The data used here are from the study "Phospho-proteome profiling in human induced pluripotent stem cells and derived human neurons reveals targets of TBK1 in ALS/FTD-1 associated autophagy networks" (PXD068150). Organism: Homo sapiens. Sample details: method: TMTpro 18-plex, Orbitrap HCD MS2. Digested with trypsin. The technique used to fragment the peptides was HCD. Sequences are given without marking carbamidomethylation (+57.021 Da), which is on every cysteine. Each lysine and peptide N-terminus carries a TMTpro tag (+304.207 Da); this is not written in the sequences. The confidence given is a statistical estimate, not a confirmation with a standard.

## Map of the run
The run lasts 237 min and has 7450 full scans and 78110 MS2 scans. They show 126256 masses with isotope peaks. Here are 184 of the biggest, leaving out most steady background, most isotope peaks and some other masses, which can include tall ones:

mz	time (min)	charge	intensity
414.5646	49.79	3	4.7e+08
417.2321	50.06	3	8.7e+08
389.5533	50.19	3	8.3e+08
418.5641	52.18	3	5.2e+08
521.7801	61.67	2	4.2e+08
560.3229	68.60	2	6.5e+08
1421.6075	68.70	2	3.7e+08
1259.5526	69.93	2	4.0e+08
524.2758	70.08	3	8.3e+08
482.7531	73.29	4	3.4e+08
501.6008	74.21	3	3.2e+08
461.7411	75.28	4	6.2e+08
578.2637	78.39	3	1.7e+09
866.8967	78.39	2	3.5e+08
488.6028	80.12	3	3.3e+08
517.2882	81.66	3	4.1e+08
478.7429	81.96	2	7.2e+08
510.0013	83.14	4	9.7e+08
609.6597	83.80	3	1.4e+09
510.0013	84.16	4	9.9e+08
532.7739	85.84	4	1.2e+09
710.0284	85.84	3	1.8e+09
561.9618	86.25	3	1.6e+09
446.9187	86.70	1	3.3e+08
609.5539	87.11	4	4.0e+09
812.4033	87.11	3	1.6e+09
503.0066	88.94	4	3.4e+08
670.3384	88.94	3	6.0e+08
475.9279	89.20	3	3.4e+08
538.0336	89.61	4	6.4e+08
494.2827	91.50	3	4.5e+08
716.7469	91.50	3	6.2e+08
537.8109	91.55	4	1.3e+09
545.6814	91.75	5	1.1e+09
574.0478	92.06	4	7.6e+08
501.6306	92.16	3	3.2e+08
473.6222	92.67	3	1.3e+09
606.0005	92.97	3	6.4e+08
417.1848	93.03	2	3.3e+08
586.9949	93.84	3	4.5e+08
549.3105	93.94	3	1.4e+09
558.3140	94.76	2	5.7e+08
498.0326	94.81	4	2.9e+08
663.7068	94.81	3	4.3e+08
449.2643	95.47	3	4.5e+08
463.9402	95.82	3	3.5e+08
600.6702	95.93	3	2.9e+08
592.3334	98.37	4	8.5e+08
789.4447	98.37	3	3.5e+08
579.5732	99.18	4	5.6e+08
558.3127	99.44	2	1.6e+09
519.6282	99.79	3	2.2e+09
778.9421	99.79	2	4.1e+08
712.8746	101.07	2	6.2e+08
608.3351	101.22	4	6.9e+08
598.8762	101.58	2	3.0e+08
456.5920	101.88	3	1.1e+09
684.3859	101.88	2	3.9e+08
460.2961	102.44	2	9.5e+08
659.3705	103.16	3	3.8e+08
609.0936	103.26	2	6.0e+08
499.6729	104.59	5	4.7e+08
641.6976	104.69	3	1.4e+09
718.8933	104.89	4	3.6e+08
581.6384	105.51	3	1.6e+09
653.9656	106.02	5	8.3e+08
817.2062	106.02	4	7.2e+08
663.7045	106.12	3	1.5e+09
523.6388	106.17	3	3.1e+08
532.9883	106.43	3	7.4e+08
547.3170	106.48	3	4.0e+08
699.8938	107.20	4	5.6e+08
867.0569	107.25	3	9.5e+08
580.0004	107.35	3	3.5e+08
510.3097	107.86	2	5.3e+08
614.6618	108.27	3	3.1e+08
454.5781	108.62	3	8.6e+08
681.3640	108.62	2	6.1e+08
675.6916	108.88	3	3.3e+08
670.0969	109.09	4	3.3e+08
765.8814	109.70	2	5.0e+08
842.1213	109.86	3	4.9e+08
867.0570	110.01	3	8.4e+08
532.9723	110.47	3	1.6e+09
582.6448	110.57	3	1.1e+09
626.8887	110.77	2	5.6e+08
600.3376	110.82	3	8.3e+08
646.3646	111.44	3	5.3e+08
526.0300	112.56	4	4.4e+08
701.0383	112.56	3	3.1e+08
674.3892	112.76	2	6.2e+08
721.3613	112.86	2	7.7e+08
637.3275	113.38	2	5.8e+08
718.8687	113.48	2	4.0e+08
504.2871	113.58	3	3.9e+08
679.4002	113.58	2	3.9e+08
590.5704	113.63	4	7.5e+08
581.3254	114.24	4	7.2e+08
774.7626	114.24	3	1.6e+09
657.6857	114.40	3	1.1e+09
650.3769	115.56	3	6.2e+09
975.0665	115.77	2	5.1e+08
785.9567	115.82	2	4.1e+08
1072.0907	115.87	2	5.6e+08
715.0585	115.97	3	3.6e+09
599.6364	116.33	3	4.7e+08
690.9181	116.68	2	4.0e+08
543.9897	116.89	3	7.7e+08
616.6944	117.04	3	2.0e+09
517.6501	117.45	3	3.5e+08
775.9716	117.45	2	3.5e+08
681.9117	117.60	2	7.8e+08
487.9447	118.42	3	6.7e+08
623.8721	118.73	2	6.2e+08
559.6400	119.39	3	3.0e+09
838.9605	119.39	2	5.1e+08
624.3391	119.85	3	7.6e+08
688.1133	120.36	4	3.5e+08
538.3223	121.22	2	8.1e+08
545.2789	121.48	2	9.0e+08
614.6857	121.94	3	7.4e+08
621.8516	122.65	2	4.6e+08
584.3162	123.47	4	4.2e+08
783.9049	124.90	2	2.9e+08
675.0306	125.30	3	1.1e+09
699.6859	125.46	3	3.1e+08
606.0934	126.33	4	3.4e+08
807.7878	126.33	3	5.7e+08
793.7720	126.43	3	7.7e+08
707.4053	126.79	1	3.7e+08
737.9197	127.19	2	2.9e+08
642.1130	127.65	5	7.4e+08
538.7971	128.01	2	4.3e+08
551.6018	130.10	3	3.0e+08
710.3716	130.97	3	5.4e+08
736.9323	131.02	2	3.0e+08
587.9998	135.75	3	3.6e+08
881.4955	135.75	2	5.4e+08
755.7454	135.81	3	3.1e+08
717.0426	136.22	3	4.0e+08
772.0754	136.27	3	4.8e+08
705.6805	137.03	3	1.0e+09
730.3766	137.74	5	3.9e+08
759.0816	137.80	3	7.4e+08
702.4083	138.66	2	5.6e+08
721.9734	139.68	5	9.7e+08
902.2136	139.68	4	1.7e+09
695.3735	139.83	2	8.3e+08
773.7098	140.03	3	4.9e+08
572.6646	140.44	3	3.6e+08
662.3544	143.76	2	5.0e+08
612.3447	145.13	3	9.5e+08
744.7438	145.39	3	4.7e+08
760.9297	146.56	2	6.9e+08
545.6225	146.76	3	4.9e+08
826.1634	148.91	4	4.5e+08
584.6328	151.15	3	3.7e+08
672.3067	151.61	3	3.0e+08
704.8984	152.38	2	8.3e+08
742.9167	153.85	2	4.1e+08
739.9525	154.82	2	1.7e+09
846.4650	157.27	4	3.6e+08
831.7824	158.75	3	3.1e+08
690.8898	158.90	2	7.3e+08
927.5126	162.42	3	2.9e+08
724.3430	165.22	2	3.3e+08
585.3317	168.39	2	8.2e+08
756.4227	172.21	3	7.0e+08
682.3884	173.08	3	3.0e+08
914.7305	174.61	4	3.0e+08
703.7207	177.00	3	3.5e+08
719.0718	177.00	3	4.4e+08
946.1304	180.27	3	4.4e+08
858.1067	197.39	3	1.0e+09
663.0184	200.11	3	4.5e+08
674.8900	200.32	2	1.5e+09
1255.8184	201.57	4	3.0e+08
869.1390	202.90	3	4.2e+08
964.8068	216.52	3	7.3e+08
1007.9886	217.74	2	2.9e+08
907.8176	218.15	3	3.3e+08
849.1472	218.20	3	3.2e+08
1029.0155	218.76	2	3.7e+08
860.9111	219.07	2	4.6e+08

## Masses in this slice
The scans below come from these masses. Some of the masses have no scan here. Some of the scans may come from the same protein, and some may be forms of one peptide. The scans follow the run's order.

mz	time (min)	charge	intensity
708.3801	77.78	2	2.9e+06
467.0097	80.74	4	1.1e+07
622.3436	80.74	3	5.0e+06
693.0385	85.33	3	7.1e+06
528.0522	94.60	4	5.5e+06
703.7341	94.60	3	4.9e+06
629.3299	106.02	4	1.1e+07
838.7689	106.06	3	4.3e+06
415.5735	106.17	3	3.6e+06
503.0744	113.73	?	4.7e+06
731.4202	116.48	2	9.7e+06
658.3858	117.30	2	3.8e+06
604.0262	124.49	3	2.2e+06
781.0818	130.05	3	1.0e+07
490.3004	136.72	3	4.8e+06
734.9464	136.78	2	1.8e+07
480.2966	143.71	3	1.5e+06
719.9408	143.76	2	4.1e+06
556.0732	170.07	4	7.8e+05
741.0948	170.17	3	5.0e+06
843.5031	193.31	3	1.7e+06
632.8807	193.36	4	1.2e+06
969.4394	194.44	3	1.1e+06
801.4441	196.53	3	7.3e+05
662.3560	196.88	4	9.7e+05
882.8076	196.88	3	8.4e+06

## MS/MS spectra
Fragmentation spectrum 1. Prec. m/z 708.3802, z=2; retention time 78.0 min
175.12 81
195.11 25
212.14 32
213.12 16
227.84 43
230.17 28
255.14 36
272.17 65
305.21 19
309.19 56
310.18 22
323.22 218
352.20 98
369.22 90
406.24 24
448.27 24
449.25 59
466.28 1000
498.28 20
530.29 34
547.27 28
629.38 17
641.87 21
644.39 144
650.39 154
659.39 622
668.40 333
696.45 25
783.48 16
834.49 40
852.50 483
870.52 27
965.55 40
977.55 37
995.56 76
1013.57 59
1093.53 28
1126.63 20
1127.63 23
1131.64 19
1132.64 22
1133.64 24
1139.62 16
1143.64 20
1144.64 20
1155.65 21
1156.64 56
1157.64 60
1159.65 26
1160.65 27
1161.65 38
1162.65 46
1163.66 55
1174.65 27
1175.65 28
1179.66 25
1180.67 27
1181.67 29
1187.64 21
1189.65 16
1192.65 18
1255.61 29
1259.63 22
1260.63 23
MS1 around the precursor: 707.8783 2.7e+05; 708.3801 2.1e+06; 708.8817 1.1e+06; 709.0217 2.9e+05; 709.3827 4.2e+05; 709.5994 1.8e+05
Interpretation: no peptide assigned

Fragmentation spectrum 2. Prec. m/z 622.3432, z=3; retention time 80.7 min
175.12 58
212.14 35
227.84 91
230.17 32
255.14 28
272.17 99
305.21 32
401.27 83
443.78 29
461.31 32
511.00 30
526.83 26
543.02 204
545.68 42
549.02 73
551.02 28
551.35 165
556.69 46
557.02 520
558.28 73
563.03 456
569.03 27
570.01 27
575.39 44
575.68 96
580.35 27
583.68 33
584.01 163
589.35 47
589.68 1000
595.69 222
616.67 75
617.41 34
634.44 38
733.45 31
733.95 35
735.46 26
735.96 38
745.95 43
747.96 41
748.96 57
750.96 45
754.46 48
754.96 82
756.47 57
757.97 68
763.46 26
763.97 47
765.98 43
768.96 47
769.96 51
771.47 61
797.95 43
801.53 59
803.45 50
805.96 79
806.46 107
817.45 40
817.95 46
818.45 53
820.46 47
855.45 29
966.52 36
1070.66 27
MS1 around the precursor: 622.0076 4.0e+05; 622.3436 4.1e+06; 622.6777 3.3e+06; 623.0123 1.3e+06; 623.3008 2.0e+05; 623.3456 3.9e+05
Interpretation: RRS[+79.9663]LS[+79.9663]PKPR
Confidence in the match: 0.98
From: Serine/threonine-protein kinase PRP4 homolog (PRP4K, Q13523)
Peak assignments:
175.12 y_1
255.14 y_2-NH3
272.17 y_2
305.21 whole tag
401.27 y_4(2+)
461.31 b_1
589.68 precursor-H3PO4(3+)
616.67 precursor-NH3(3+)
617.41 b_2
801.53 y_4
966.52 b_5-H3PO4

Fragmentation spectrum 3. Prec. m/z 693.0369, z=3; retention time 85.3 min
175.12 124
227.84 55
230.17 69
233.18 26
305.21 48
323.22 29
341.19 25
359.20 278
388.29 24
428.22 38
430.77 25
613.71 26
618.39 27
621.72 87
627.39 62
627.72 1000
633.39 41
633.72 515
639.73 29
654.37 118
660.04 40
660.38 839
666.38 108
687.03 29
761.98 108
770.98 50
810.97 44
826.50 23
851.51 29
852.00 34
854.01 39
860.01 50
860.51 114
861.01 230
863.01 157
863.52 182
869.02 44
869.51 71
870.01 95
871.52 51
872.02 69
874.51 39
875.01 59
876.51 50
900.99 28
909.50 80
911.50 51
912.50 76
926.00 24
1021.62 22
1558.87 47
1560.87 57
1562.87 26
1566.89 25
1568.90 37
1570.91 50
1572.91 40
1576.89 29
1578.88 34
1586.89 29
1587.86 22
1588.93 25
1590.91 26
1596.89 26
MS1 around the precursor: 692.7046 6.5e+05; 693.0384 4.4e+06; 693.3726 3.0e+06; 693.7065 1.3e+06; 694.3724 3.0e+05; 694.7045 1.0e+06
Interpretation: SKQS[+79.9663]KS[+79.9663]PSR
Confidence in the match: 0.65
Not ruled out: S[+79.9663]KQSKS[+79.9663]PSR (confidence 0.35)
These differ only in where the modification sits.
From: Serine/threonine-protein kinase PRP4 homolog (PRP4K, Q13523)
Peak assignments (top candidate):
175.12 y_1
305.21 whole tag
341.19 y_3-H2O
359.20 y_3
428.22 y_4-H3PO4
430.77 y_5-H3PO4(2+)
660.38 precursor-H3PO4(3+)
687.03 precursor-H2O(3+)
810.97 b_6-H3PO4(2+)
860.51 y_5-H3PO4
1021.62 b_4-H3PO4
1587.86 y_8-H3PO4

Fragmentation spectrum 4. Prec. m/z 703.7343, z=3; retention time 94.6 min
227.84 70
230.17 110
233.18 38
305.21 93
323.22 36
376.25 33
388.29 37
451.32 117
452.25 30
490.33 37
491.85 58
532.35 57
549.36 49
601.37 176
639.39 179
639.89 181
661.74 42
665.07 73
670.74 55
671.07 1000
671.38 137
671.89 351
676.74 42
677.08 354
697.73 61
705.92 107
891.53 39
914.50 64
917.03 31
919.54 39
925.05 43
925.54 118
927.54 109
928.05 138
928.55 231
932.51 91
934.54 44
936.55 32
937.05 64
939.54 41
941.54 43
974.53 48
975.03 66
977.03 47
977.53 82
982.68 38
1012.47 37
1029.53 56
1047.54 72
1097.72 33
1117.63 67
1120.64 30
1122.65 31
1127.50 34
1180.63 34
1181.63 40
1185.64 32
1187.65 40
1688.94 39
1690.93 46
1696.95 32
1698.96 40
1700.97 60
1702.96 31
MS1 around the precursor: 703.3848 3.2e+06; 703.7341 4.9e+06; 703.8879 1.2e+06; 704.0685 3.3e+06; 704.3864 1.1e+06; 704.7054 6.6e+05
Interpretation: ARS[+79.9663]PTDDKVK
Confidence in the match: 0.99
From: Serine/threonine-protein kinase PRP4 homolog (PRP4K, Q13523)
Peak assignments:
305.21 whole tag
376.25 b_1
451.32 y_1
491.85 y_3(2+)
532.35 b_2
549.36 y_4(2+)
601.37 b_3-H3PO4
671.07 precursor-H3PO4(3+)
697.73 precursor-H2O(3+)
705.92 y_7(2+)
914.50 b_6-H3PO4
982.68 y_3
1012.47 b_6
1029.53 b_7-H3PO4
1097.72 y_4
1127.50 b_7

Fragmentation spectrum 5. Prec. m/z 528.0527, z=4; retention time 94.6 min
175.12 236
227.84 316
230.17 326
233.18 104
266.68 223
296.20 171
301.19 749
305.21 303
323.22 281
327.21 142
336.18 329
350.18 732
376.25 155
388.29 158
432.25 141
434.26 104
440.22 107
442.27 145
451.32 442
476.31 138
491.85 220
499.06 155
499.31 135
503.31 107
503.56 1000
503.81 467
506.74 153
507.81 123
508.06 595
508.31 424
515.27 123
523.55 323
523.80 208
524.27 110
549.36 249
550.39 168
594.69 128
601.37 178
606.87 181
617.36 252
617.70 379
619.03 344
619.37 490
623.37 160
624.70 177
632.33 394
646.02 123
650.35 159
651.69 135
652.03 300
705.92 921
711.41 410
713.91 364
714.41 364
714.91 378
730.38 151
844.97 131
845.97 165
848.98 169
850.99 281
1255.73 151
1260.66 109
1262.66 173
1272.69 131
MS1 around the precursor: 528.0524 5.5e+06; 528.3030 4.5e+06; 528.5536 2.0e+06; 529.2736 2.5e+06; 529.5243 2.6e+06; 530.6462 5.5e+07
The same neutral mass as scan 4, at another charge and at about the same time. Recurring here: that scan's b_1, y_1, y_3(2+), y_4(2+) and y_7(2+).
Interpretation: ARS[+79.9663]PTDDKVK
Confidence in the match: 0.99
From: Serine/threonine-protein kinase PRP4 homolog (PRP4K, Q13523)
Peak assignments:
266.68 b_2(2+)
301.19 b_3-H3PO4(2+)
305.21 whole tag
350.18 b_3(2+)
376.25 b_1
440.22 b_5-H2O(2+)
451.32 y_1
491.85 y_3(2+)
503.56 precursor-H3PO4(4+)
503.81 precursor-H3PO4(4+) isotope
506.74 b_6(2+)
515.27 b_7-H3PO4(2+)
523.55 precursor-H2O(4+)
523.80 precursor-NH3(4+)
549.36 y_4(2+)
550.39 y_2
601.37 b_3-H3PO4
606.87 y_5(2+)
705.92 y_7(2+)

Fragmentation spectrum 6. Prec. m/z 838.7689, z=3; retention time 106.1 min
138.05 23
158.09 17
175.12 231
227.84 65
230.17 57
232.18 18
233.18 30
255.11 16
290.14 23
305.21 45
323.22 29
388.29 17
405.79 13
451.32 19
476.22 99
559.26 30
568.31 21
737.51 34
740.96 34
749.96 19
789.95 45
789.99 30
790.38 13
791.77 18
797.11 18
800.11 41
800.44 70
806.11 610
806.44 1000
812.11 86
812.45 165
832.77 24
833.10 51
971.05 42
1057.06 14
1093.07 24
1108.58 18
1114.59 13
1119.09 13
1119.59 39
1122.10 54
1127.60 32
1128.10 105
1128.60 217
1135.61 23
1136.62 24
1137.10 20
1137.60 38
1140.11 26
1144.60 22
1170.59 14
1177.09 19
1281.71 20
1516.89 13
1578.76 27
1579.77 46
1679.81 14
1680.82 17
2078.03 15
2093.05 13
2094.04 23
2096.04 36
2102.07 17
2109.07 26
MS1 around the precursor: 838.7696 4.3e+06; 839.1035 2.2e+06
Interpretation: KTPCGEGSKT[+79.9663]WDR
Confidence in the match: 0.75
Not ruled out: KTPCGEGS[+79.9663]KTWDR (confidence 0.25)
These differ only in where the modification sits.
From: Small ribosomal subunit protein uS10 (RPS20, P60866)
Peak assignments (top candidate):
158.09 y_1-NH3
175.12 y_1
290.14 y_2
305.21 whole tag
476.22 y_3
559.26 y_4-H3PO4
568.31 y_7-H3PO4(2+)
737.51 b_1
806.11 precursor-H3PO4(3+)
806.44 precursor-H3PO4(3+) isotope
832.77 precursor-H2O(3+)
833.10 precursor-NH3(3+)
971.05 b_10-H3PO4(2+)
1135.61 y_7-H3PO4
1136.62 y_7-H3PO4 isotope
1170.59 b_12(2+)
1281.71 b_6
1578.76 y_11-H3PO4
1579.77 y_11-H3PO4 isotope
1679.81 y_12-H3PO4
1680.82 y_12-H3PO4 isotope

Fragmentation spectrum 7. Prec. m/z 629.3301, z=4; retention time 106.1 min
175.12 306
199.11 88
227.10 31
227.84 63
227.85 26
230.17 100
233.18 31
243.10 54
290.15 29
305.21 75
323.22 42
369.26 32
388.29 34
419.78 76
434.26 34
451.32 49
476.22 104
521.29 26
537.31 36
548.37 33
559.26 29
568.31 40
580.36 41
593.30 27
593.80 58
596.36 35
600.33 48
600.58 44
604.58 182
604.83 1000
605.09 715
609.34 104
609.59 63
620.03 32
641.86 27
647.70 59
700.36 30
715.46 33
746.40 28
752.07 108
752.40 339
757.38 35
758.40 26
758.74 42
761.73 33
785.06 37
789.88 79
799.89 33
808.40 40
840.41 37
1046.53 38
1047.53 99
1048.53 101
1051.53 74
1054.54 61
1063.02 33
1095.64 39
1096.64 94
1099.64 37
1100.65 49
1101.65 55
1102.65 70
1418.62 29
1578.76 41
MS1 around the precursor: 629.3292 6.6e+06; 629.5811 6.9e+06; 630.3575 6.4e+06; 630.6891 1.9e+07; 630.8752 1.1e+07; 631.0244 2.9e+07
Interpretation: KTPCGEGSKT[+79.9663]WDR
Confidence in the match: 0.65
Not ruled out: KTPCGEGS[+79.9663]KTWDR (confidence 0.35)
These differ only in where the modification sits.
From: Small ribosomal subunit protein uS10 (RPS20, P60866)
Peak assignments (top candidate):
175.12 y_1
290.15 y_2
305.21 whole tag
369.26 b_1(2+)
419.78 b_2(2+)
476.22 y_3
559.26 y_4-H3PO4
568.31 y_7-H3PO4(2+)
604.83 precursor-H3PO4(4+)
605.09 precursor-H3PO4(4+) isotope
620.03 b_9(3+)
789.88 y_11-H3PO4(2+)
840.41 y_12-H3PO4(2+)
1095.64 b_4
1578.76 y_11-H3PO4

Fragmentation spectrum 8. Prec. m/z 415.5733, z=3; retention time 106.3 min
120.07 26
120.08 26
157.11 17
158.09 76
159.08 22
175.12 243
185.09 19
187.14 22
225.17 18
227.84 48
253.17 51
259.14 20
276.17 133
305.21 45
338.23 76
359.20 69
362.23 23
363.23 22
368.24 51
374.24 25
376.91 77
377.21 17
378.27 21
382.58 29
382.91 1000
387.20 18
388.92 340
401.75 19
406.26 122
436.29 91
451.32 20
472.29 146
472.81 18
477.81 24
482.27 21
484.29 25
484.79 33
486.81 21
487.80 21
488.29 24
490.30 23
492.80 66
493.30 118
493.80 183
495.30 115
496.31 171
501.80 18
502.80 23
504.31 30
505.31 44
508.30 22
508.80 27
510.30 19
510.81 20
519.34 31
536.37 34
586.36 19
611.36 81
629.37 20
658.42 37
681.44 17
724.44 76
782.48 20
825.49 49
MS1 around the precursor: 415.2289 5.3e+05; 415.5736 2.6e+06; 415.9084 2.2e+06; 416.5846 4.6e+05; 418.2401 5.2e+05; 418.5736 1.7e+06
Interpretation: TLRIT[+79.9663]TR
Confidence in the match: 0.70
Not ruled out: something unlisted (confidence 0.30)
From: Small ribosomal subunit protein uS10 (RPS20, P60866), if the peptide is right
Peak assignments:
157.11 y_1-H2O
158.09 y_1-NH3
175.12 y_1
259.14 y_2-NH3
276.17 y_2
305.21 whole tag
338.23 b_3(2+)
359.20 y_3-H3PO4
378.27 a_1
382.91 precursor-H3PO4(3+)
406.26 b_1
436.29 b_5-H3PO4(2+)
472.29 y_4-H3PO4
486.81 b_6-H3PO4(2+)
519.34 b_2
658.42 b_3-NH3

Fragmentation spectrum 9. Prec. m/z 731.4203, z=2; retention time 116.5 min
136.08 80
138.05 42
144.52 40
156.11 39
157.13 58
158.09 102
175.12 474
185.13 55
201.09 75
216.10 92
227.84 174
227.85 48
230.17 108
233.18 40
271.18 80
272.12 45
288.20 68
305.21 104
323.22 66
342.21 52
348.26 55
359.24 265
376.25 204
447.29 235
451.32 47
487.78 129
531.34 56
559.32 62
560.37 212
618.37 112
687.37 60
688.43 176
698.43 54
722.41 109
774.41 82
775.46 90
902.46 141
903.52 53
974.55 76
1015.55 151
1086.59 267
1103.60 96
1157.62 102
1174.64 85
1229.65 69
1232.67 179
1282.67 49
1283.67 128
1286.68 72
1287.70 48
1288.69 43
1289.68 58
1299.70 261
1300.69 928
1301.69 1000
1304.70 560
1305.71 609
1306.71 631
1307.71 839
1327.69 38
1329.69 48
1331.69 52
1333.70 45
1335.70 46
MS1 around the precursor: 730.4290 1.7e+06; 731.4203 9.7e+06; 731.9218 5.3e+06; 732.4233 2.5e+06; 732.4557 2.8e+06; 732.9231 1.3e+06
Interpretation: AALQSQAEALR
Confidence in the match: 0.99
From: Immunity-related GTPase family Q protein (IRGQ, Q8WZA9)
Peak assignments:
158.09 y_1-NH3
175.12 y_1
271.18 y_2-NH3
272.12 int. AEA
288.20 y_2
305.21 whole tag
342.21 y_3-NH3
348.26 a_1
359.24 y_3
376.25 b_1
447.29 b_2
559.32 y_5
560.37 b_3
687.37 y_6
688.43 b_4
722.41 precursor-H2O(2+)
774.41 y_7
775.46 b_5
902.46 y_8
903.52 b_6
974.55 b_7
1015.55 y_9
1086.59 y_10
1103.60 b_8
1174.64 b_9

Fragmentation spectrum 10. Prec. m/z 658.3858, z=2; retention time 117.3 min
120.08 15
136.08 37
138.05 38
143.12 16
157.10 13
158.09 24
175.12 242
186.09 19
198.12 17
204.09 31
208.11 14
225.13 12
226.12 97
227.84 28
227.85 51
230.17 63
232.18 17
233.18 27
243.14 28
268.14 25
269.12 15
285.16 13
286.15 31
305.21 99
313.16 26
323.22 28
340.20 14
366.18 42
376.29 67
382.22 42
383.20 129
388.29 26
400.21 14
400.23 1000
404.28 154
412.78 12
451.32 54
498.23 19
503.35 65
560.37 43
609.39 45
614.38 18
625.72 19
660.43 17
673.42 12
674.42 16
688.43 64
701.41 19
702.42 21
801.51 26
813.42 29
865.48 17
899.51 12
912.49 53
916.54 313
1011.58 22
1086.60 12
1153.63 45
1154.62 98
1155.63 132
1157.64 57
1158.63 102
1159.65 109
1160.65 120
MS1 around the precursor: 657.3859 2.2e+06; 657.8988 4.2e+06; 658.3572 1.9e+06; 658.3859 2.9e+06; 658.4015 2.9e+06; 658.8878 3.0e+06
Interpretation: VVGQLDPQR
Confidence in the match: 0.99
From: Glutaminyl-peptide cyclotransferase-like protein (QPCTL, Q9NXS2)
Peak assignments:
157.10 int. VG
158.09 y_1-NH3
175.12 y_1
186.09 int. GQ
198.12 int. PQ-CO
226.12 int. PQ
285.16 int. VGQ
286.15 y_2-NH3
305.21 whole tag
376.29 a_1
382.22 y_3-H2O
383.20 y_3-NH3
400.23 y_3
404.28 b_1
498.23 y_4-NH3
503.35 b_2
560.37 b_3
660.43 a_4
688.43 b_4
801.51 b_5
813.42 y_7
899.51 b_6-NH3
912.49 y_8
916.54 b_6

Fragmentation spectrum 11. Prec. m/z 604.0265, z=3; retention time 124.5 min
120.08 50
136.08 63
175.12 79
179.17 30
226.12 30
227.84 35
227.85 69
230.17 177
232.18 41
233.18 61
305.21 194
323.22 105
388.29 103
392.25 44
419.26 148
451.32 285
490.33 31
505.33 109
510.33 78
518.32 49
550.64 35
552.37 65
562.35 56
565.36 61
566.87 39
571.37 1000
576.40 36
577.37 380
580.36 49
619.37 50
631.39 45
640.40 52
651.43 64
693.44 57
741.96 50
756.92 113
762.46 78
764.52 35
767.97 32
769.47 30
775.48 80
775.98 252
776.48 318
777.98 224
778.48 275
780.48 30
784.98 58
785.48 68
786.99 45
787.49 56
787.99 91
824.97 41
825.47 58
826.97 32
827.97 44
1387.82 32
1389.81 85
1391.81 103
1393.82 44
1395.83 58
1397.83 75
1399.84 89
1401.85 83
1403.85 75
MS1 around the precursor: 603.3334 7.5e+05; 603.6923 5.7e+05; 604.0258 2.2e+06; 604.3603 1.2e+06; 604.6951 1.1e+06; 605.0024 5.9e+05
Interpretation: NVKS[+79.9663]LEK
Confidence in the match: 0.95
From: Small ribosomal subunit protein uS10 (RPS20, P60866)
Peak assignments:
305.21 whole tag
419.26 b_1
451.32 y_1
490.33 a_2
510.33 b_4-H3PO4(2+)
518.32 b_2
562.35 y_2-H2O
566.87 b_5-H3PO4(2+)
571.37 precursor-H3PO4(3+)
580.36 y_2
631.39 b_6-H3PO4(2+)
693.44 y_3
762.46 y_4-H3PO4
1391.81 y_6

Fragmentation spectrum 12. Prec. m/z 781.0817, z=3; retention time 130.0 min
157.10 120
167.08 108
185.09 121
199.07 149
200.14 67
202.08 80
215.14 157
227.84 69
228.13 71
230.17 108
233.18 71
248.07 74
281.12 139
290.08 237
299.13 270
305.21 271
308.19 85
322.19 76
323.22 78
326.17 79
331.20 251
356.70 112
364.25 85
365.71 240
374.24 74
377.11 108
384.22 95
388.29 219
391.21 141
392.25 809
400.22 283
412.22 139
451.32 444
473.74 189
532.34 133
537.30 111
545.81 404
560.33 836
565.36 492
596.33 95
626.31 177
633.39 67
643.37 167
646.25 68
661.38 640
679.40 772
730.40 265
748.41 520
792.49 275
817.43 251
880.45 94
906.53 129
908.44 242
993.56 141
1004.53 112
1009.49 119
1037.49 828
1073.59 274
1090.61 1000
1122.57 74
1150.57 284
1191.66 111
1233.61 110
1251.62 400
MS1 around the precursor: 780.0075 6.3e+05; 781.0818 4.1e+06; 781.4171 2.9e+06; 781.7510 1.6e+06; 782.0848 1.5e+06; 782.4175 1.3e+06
Interpretation: SPATSCELTPSNLNNK
Confidence in the match: 0.99
From: Rho GTPase-activating protein 11A (ARHGAP11A, Q6P4F7)
Peak assignments:
157.10 int. PS-CO
167.08 int. PS-H2O
185.09 int. PS
200.14 int. NL-CO
202.08 int. SN
215.14 int. LT
228.13 int. NL
248.07 int. SC
281.12 int. PSN-H2O
290.08 int. CE
299.13 int. PSN
305.21 whole tag
364.25 a_1
377.11 int. SCE
392.25 b_1
412.22 int. PSNL
451.32 y_1
532.34 a_3
537.30 y_7-NH3(2+)
545.81 y_7(2+)
560.33 b_3
565.36 y_2
596.33 y_8(2+)
633.39 a_4
643.37 b_4-H2O
646.25 int. PATSCE
661.38 b_4
679.40 y_3
730.40 b_5-H2O
748.41 b_5
792.49 y_4
880.45 a_6
906.53 y_5
908.44 b_6
993.56 y_6
1009.49 a_7
1037.49 b_7
1073.59 y_7-NH3
1090.61 y_7
1122.57 a_8
1150.57 b_8
1191.66 y_8
1233.61 b_9-H2O
1251.62 b_9

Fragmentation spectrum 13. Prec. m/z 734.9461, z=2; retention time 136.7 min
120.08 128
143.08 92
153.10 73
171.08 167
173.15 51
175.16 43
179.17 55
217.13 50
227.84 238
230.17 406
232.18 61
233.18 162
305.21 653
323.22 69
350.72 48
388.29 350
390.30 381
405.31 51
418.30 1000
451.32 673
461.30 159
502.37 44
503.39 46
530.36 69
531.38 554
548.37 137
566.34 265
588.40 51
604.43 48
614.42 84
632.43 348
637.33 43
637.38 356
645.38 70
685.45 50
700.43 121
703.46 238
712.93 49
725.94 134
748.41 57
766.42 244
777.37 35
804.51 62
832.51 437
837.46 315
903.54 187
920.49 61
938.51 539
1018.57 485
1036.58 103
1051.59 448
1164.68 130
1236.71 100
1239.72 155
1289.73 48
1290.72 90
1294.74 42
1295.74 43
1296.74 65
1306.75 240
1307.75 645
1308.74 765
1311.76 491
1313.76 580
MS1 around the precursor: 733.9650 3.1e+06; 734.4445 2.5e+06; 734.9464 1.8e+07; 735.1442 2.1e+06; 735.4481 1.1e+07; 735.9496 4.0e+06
Interpretation: LLTAEADK
Confidence in the match: 0.99
From: Pleiotropic regulator 1 (PLRG1, O43660)
Peak assignments:
305.21 whole tag
390.30 a_1
418.30 b_1
451.32 y_1
503.39 a_2
531.38 b_2
566.34 y_2
604.43 a_3
614.42 b_3-H2O
632.43 b_3
637.38 y_3
685.45 b_4-H2O
703.46 b_4
725.94 precursor-H2O(2+)
748.41 y_4-H2O
766.42 y_4
804.51 a_5
832.51 b_5
837.46 y_5
903.54 b_6
920.49 y_6-H2O
938.51 y_6
1018.57 b_7
1051.59 y_7

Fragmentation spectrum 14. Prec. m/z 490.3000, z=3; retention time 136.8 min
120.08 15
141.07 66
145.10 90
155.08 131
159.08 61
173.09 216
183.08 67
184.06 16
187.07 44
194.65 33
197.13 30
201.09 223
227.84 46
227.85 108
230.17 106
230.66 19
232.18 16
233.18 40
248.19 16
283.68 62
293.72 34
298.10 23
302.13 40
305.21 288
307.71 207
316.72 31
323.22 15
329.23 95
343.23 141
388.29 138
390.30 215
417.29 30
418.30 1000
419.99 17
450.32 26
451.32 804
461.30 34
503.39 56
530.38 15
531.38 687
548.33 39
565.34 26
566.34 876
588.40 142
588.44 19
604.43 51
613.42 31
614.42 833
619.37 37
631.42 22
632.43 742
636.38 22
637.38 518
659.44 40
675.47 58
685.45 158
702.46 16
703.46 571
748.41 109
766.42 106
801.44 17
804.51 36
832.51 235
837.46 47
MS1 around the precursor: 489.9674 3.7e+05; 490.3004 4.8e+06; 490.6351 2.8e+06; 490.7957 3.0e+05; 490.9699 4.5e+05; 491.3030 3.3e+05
The same neutral mass as scan 13, in a different charge state and at about the same time. Shared peaks include that scan's b_3, b_4, b_5, y_1, y_2, y_3, y_4 and y_5.
Interpretation: LLTAEADK
Confidence in the match: 0.99
From: Pleiotropic regulator 1 (PLRG1, O43660)
Peak assignments:
145.10 int. TA-CO
155.08 int. TA-H2O
159.08 int. AD-CO
173.09 int. TA
183.08 int. AE-H2O
187.07 int. AD
201.09 int. AE
283.68 y_2(2+)
302.13 int. TAE
305.21 whole tag
390.30 a_1
418.30 b_1
451.32 y_1
503.39 a_2
531.38 b_2
548.33 y_2-H2O
566.34 y_2
604.43 a_3
614.42 b_3-H2O
619.37 y_3-H2O
632.43 b_3
637.38 y_3
675.47 a_4
685.45 b_4-H2O
703.46 b_4
748.41 y_4-H2O
766.42 y_4
804.51 a_5
832.51 b_5
837.46 y_5

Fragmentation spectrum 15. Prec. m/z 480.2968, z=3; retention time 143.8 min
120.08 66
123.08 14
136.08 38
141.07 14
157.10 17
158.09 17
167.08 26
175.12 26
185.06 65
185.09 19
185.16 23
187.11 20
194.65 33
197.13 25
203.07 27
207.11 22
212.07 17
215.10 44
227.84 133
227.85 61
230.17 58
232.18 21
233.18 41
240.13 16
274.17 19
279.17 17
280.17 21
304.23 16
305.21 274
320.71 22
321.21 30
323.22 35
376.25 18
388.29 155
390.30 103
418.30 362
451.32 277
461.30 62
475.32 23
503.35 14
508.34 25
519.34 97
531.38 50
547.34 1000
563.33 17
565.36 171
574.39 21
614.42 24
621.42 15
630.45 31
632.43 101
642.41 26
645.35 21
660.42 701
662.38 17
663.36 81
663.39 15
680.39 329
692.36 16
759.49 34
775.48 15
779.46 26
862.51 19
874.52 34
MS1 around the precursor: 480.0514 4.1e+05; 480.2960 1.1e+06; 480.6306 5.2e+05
Interpretation: LELVDNK
Confidence in the match: 0.99
From: Serine/threonine-protein kinase PRP4 homolog (PRP4K, Q13523)
Peak assignments:
187.11 int. VD-CO
215.10 int. VD
305.21 whole tag
390.30 a_1
418.30 b_1
451.32 y_1
519.34 a_2
547.34 b_2
565.36 y_2
632.43 a_3
642.41 b_3-H2O
660.42 b_3
662.38 y_3-H2O
663.36 y_3-NH3
680.39 y_3
759.49 b_4
779.46 y_4
874.52 b_5

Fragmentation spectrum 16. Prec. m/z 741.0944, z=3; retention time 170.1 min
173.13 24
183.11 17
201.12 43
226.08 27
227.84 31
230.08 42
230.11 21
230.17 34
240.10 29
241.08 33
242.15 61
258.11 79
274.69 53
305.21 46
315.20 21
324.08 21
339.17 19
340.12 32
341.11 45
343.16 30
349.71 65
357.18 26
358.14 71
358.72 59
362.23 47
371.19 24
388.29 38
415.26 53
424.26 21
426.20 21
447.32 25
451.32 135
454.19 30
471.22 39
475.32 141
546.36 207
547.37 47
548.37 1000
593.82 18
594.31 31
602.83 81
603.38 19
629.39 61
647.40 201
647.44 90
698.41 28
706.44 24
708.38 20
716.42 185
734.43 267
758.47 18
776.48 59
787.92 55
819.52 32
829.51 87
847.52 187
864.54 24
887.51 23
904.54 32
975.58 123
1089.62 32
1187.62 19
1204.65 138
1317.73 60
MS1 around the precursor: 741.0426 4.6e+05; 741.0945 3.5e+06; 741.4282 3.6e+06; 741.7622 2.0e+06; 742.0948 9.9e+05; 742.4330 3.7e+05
Interpretation: GLATSLQNDLQEVPK
Confidence in the match: 0.99
From: Spartin (SPART, Q8N0X7)
Peak assignments:
173.13 int. SL-CO
183.11 int. SL-H2O
201.12 int. SL
230.08 int. ND
230.11 int. QE-CO
240.10 int. QE-H2O
242.15 int. LQ
258.11 int. QE
274.69 y_2(2+)
305.21 whole tag
343.16 int. NDL
357.18 int. DLQ
358.14 int. QND
362.23 b_1
371.19 int. LQE
447.32 a_2
451.32 y_1
471.22 int. LQND
475.32 b_2
546.36 b_3
548.37 y_2
629.39 b_4-H2O
647.40 b_4
647.44 y_3
706.44 a_5
716.42 b_5-H2O
734.43 b_5
758.47 y_4-H2O
776.48 y_4
819.52 a_6
829.51 b_6-H2O
847.52 b_6
887.51 y_5-NH3
904.54 y_5
975.58 b_7
1089.62 b_8
1187.62 b_9-NH3
1204.65 b_9
1317.73 b_10

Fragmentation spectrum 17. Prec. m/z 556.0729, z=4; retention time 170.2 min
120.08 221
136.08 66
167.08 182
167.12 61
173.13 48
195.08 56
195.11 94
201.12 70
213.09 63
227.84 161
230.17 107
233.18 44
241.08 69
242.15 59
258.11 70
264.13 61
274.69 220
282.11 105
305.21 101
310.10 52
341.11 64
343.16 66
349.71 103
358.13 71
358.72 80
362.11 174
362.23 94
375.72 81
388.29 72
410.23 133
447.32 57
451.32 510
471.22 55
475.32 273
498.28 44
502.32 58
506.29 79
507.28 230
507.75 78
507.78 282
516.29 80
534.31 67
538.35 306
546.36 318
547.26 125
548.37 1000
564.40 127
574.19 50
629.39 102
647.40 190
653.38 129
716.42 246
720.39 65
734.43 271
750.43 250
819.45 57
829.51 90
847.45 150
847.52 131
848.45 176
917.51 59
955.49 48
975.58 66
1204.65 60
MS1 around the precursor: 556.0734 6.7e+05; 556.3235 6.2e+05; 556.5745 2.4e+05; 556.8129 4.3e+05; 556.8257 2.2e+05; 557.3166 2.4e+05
The same neutral mass as scan 16, at another charge and at about the same time. Recurring here: that scan's b_4, b_5, b_6, b_7, b_9, y_1, y_2 and y_2(2+).
Interpretation: GLATSLQNDLQEVPK
Confidence in the match: 0.99
From: Spartin (SPART, Q8N0X7)
Peak assignments:
173.13 int. SL-CO
201.12 int. SL
242.15 int. LQ
258.11 int. QE
274.69 y_2(2+)
305.21 whole tag
343.16 int. NDL
358.13 int. QND
362.23 b_1
447.32 a_2
451.32 y_1
471.22 int. LQND
475.32 b_2
546.36 b_3
548.37 y_2
629.39 b_4-H2O
647.40 b_4
716.42 b_5-H2O
734.43 b_5
829.51 b_6-H2O
847.52 b_6
975.58 b_7
1204.65 b_9

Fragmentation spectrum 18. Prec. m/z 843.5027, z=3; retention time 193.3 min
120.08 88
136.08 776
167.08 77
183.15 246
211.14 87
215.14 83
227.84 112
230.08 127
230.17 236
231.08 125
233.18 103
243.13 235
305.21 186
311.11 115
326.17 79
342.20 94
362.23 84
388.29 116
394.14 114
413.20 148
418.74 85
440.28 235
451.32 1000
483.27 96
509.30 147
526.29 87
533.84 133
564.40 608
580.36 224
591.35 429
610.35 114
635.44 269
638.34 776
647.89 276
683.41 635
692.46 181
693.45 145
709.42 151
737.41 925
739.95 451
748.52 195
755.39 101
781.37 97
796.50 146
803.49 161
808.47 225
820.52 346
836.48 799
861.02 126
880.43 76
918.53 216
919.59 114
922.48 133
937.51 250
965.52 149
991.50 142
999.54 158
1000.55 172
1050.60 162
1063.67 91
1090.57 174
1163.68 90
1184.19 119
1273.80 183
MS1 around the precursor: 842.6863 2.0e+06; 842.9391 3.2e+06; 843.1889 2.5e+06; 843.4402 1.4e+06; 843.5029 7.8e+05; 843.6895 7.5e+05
Interpretation: TKLDDLALLEDLEK
Confidence in the match: 0.99
From: Serine/threonine-protein kinase PRP4 homolog (PRP4K, Q13523)
Peak assignments:
305.21 whole tag
451.32 y_1
533.84 b_4(2+)
580.36 y_2
591.35 b_5(2+)
647.89 b_6(2+)
683.41 b_7(2+)
693.45 y_3
739.95 b_8(2+)
796.50 b_9(2+)
808.47 y_4
861.02 b_10(2+)
918.53 b_11(2+)
937.51 y_5
1050.60 y_6
1163.68 y_7

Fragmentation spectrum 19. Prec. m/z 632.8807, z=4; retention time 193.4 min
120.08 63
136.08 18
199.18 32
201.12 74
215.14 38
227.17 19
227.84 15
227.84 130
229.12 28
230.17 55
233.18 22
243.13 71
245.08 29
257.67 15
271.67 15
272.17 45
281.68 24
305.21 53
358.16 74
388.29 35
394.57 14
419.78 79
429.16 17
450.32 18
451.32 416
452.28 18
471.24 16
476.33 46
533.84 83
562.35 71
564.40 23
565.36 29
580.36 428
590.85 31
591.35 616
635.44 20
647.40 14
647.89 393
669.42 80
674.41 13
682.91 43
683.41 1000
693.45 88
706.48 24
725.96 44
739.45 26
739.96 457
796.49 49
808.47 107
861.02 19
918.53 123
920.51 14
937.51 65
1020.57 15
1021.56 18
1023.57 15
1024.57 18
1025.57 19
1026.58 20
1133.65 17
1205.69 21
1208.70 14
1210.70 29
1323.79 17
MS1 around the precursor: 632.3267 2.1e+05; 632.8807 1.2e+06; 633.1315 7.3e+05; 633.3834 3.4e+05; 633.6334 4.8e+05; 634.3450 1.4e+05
The same neutral mass as scan 18, in a different charge state and at about the same time. Shared peaks include scan 18's b_9(2+), b_10(2+), b_11(2+), y_1, y_2, y_3, y_4 and y_5.
Interpretation: TKLDDLALLEDLEK
Confidence in the match: 0.99
From: Serine/threonine-protein kinase PRP4 homolog (PRP4K, Q13523)
Peak assignments:
199.18 int. LL-CO
201.12 int. LD-CO
215.14 int. LE-CO
227.17 int. LL
229.12 int. LD
243.13 int. LE
245.08 int. ED
281.68 y_2-H2O(2+)
305.21 whole tag
358.16 int. LED
419.78 b_2(2+)
451.32 y_1
471.24 int. LLED
476.33 b_3(2+)
533.84 b_4(2+)
562.35 y_2-H2O
580.36 y_2
591.35 b_5(2+)
647.89 b_6(2+)
674.41 y_9(2+)
683.41 b_7(2+)
693.45 y_3
739.96 b_8(2+)
796.49 b_9(2+)
808.47 y_4
861.02 b_10(2+)
918.53 b_11(2+)
937.51 y_5

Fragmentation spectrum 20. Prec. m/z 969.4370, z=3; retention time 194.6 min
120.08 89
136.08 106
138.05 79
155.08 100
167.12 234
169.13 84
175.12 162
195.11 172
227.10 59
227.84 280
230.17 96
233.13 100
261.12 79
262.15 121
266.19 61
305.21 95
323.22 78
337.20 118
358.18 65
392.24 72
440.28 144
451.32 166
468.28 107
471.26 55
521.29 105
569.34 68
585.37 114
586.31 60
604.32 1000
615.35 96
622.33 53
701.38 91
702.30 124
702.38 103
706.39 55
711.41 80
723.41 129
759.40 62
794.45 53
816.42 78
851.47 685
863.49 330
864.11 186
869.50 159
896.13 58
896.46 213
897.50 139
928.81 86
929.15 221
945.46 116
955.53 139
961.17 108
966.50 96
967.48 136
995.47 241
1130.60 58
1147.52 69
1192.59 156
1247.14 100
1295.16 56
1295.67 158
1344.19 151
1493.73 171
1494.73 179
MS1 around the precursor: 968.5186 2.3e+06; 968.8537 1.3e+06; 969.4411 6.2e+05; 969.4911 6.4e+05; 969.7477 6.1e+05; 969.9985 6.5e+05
Interpretation: YFSGGESDTGSSAESSPFGS[+79.9663]PLLSR
Confidence in the match: 0.95
From: C2 calcium-dependent domain-containing protein 4C (C2CD4C, Q8TF44)
Peak assignments:
120.08 immonium F
136.08 immonium Y
175.12 y_1
262.15 y_2
305.21 whole tag
440.28 a_1
468.28 b_1
585.37 y_5
615.35 b_2
702.38 b_3
711.41 y_7-H3PO4
759.40 b_4
816.42 b_5
945.46 b_6
955.53 y_9-H3PO4
1147.52 b_8

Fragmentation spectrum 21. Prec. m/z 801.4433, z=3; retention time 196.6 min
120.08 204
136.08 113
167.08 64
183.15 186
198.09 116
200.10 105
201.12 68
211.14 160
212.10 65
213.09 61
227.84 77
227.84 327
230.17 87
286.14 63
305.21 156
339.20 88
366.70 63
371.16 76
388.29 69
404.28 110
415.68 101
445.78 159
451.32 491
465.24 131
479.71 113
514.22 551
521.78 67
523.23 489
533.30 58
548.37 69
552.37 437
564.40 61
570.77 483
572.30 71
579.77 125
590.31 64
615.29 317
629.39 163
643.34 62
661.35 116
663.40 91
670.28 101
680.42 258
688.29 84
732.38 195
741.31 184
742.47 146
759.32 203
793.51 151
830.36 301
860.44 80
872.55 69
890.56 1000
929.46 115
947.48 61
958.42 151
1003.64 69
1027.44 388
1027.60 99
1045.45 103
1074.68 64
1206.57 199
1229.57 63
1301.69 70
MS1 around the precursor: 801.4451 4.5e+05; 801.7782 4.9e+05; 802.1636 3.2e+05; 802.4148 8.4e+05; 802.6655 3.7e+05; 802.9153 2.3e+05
Interpretation: S[+79.9663]ESAAQSLAVALPLQTK
Confidence in the match: 0.90
Not ruled out: SES[+79.9663]AAQSLAVALPLQTK (confidence 0.05)
These differ only in where the modification sits.
From: Pleiotropic regulator 1 (PLRG1, O43660)
Peak assignments (top candidate):
183.15 int. LP-CO
200.10 int. AQ
201.12 int. SL
211.14 int. LP
305.21 whole tag
339.20 int. PLQ
445.78 y_5(2+)
451.32 y_1
552.37 y_2
590.31 b_3-H3PO4
661.35 b_4-H3PO4
663.40 y_3-NH3
670.28 b_3-H2O
680.42 y_3
688.29 b_3
732.38 b_5-H3PO4
741.31 b_4-H2O
759.32 b_4
793.51 y_4
830.36 b_5
860.44 b_6-H3PO4
872.55 y_5-H2O
890.56 y_5
947.48 b_7-H3PO4
958.42 b_6
1003.64 y_6
1027.44 b_7-H2O
1045.45 b_7
1074.68 y_7
1229.57 b_9
1301.69 b_11-H3PO4

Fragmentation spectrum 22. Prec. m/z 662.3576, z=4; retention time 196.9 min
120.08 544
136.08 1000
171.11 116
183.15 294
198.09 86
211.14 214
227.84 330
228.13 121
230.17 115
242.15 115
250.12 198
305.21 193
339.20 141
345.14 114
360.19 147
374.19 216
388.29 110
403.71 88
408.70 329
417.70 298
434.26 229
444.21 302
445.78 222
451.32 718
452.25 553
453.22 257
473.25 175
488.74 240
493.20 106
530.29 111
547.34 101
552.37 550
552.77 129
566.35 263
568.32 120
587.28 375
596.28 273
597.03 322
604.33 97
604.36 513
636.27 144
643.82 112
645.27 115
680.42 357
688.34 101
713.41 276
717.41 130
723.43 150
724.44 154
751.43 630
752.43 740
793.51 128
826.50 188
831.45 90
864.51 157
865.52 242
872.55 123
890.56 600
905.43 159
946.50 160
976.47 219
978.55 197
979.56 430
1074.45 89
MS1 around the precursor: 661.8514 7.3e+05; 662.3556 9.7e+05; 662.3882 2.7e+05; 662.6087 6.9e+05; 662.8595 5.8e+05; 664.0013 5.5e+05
Relative to scan 21, this peptide measures about 244.09 Da heavier. The peaks in common include that scan's y_1, y_2, y_3, y_4, y_5 and y_5(2+). Shifted by that mass: that scan's b_5 to 1074.45 (b_7 here).
Interpretation: M[+15.9949]PS[+79.9663]ESAAQSLAVALPLQTK
Confidence in the match: 0.80
Not ruled out: M[+15.9949]PSES[+79.9663]AAQSLAVALPLQTK (confidence 0.10)
These differ only in where the modification sits.
From: Pleiotropic regulator 1 (PLRG1, O43660)
Peak assignments (top candidate):
242.15 int. AVA
305.21 whole tag
339.20 int. PLQ
445.78 y_5(2+)
451.32 y_1
452.25 b_1
552.37 y_2
680.42 y_3
793.51 y_4
872.55 y_5-H2O
890.56 y_5
905.43 b_6-H3PO4
976.47 b_7-H3PO4
1074.45 b_7

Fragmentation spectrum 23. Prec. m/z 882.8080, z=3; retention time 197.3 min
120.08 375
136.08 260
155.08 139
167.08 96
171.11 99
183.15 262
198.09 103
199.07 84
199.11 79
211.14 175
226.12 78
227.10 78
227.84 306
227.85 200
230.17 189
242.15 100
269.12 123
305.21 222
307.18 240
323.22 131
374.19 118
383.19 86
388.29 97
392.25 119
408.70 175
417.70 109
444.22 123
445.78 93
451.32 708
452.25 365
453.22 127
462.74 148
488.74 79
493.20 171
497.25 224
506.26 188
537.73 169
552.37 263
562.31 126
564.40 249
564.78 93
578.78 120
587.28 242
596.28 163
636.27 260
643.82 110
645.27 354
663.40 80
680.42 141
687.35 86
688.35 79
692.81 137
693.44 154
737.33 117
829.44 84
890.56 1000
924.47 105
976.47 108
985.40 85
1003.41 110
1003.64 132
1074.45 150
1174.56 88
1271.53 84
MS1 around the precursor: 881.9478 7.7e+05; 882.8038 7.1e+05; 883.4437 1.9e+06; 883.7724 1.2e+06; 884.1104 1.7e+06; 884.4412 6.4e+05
Against scan 21, this peptide measures about 244.09 Da heavier. Recurring here: that scan's y_1, y_2, y_3, y_5, y_5(2+) and y_6. Shifted by that mass: scan 21's b_4 to 1003.41 (b_6 here), b_5 to 1074.45 (b_7 here).
Interpretation: M[+15.9949]PS[+79.9663]ESAAQSLAVALPLQTK
Confidence in the match: 0.75
Not ruled out: M[+15.9949]PSES[+79.9663]AAQSLAVALPLQTK (confidence 0.15)
These differ only in where the modification sits.
From: Pleiotropic regulator 1 (PLRG1, O43660)
Peak assignments (top candidate):
242.15 int. AVA
305.21 whole tag
445.78 y_5(2+)
451.32 y_1
452.25 b_1
552.37 y_2
663.40 y_3-NH3
680.42 y_3
890.56 y_5
976.47 b_7-H3PO4
985.40 b_6-H2O
1003.41 b_6
1003.64 y_6
1074.45 b_7
1271.53 b_9-H2O

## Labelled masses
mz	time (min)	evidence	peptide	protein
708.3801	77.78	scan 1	unknown	-
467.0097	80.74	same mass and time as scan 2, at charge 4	RRS[+79.9663]LS[+79.9663]PKPR	PRP4K
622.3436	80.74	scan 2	RRS[+79.9663]LS[+79.9663]PKPR	PRP4K
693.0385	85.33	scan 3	SKQS[+79.9663]KS[+79.9663]PSR (site uncertain)	PRP4K
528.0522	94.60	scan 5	ARS[+79.9663]PTDDKVK	PRP4K
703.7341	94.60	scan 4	ARS[+79.9663]PTDDKVK	PRP4K
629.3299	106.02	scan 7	KTPCGEGSKT[+79.9663]WDR (site uncertain)	RPS20
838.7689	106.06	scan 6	KTPCGEGSKT[+79.9663]WDR (site uncertain)	RPS20
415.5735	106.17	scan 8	TLRIT[+79.9663]TR (uncertain)	RPS20, if the peptide is right
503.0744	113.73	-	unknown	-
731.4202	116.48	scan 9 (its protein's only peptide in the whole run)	AALQSQAEALR	IRGQ (rests on one peptide)
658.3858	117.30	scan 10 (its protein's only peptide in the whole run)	VVGQLDPQR	QPCTL (rests on one peptide)
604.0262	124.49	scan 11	NVKS[+79.9663]LEK	RPS20
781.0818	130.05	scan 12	SPATSCELTPSNLNNK	ARHGAP11A
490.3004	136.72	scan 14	LLTAEADK	PLRG1
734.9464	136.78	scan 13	LLTAEADK	PLRG1
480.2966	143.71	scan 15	LELVDNK	PRP4K
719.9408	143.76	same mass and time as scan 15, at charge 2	LELVDNK	PRP4K
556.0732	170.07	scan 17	GLATSLQNDLQEVPK	SPART
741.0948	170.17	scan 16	GLATSLQNDLQEVPK	SPART
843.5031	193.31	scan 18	TKLDDLALLEDLEK	PRP4K
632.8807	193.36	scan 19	TKLDDLALLEDLEK	PRP4K
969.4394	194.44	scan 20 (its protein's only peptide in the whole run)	YFSGGESDTGSSAESSPFGS[+79.9663]PLLSR	C2CD4C (rests on one peptide)
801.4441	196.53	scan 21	S[+79.9663]ESAAQSLAVALPLQTK (site uncertain)	PLRG1
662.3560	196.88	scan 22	M[+15.9949]PS[+79.9663]ESAAQSLAVALPLQTK (site uncertain)	PLRG1
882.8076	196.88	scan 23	M[+15.9949]PS[+79.9663]ESAAQSLAVALPLQTK (site uncertain)	PLRG1

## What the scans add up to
- Scans 2, 3, 4, 5, 15, 18 and 19: 5 peptides of Serine/threonine-protein kinase PRP4 homolog (PRP4K, Q13523). These scans cover residues 98-111, 171-177, 255-264, 352-360 and 376-384 of its 1007 residues.
- Scans 6, 7 and 11: 2 peptides of Small ribosomal subunit protein uS10 (RPS20, P60866). These scans cover residues 28-34 and 67-79 of its 119 residues. Scan 8 may belong here too.
- Scans 13, 14, 21, 22 and 23: 3 peptides of Pleiotropic regulator 1 (PLRG1, O43660). These scans cover residues 117-135 and 477-484 of its 514 residues.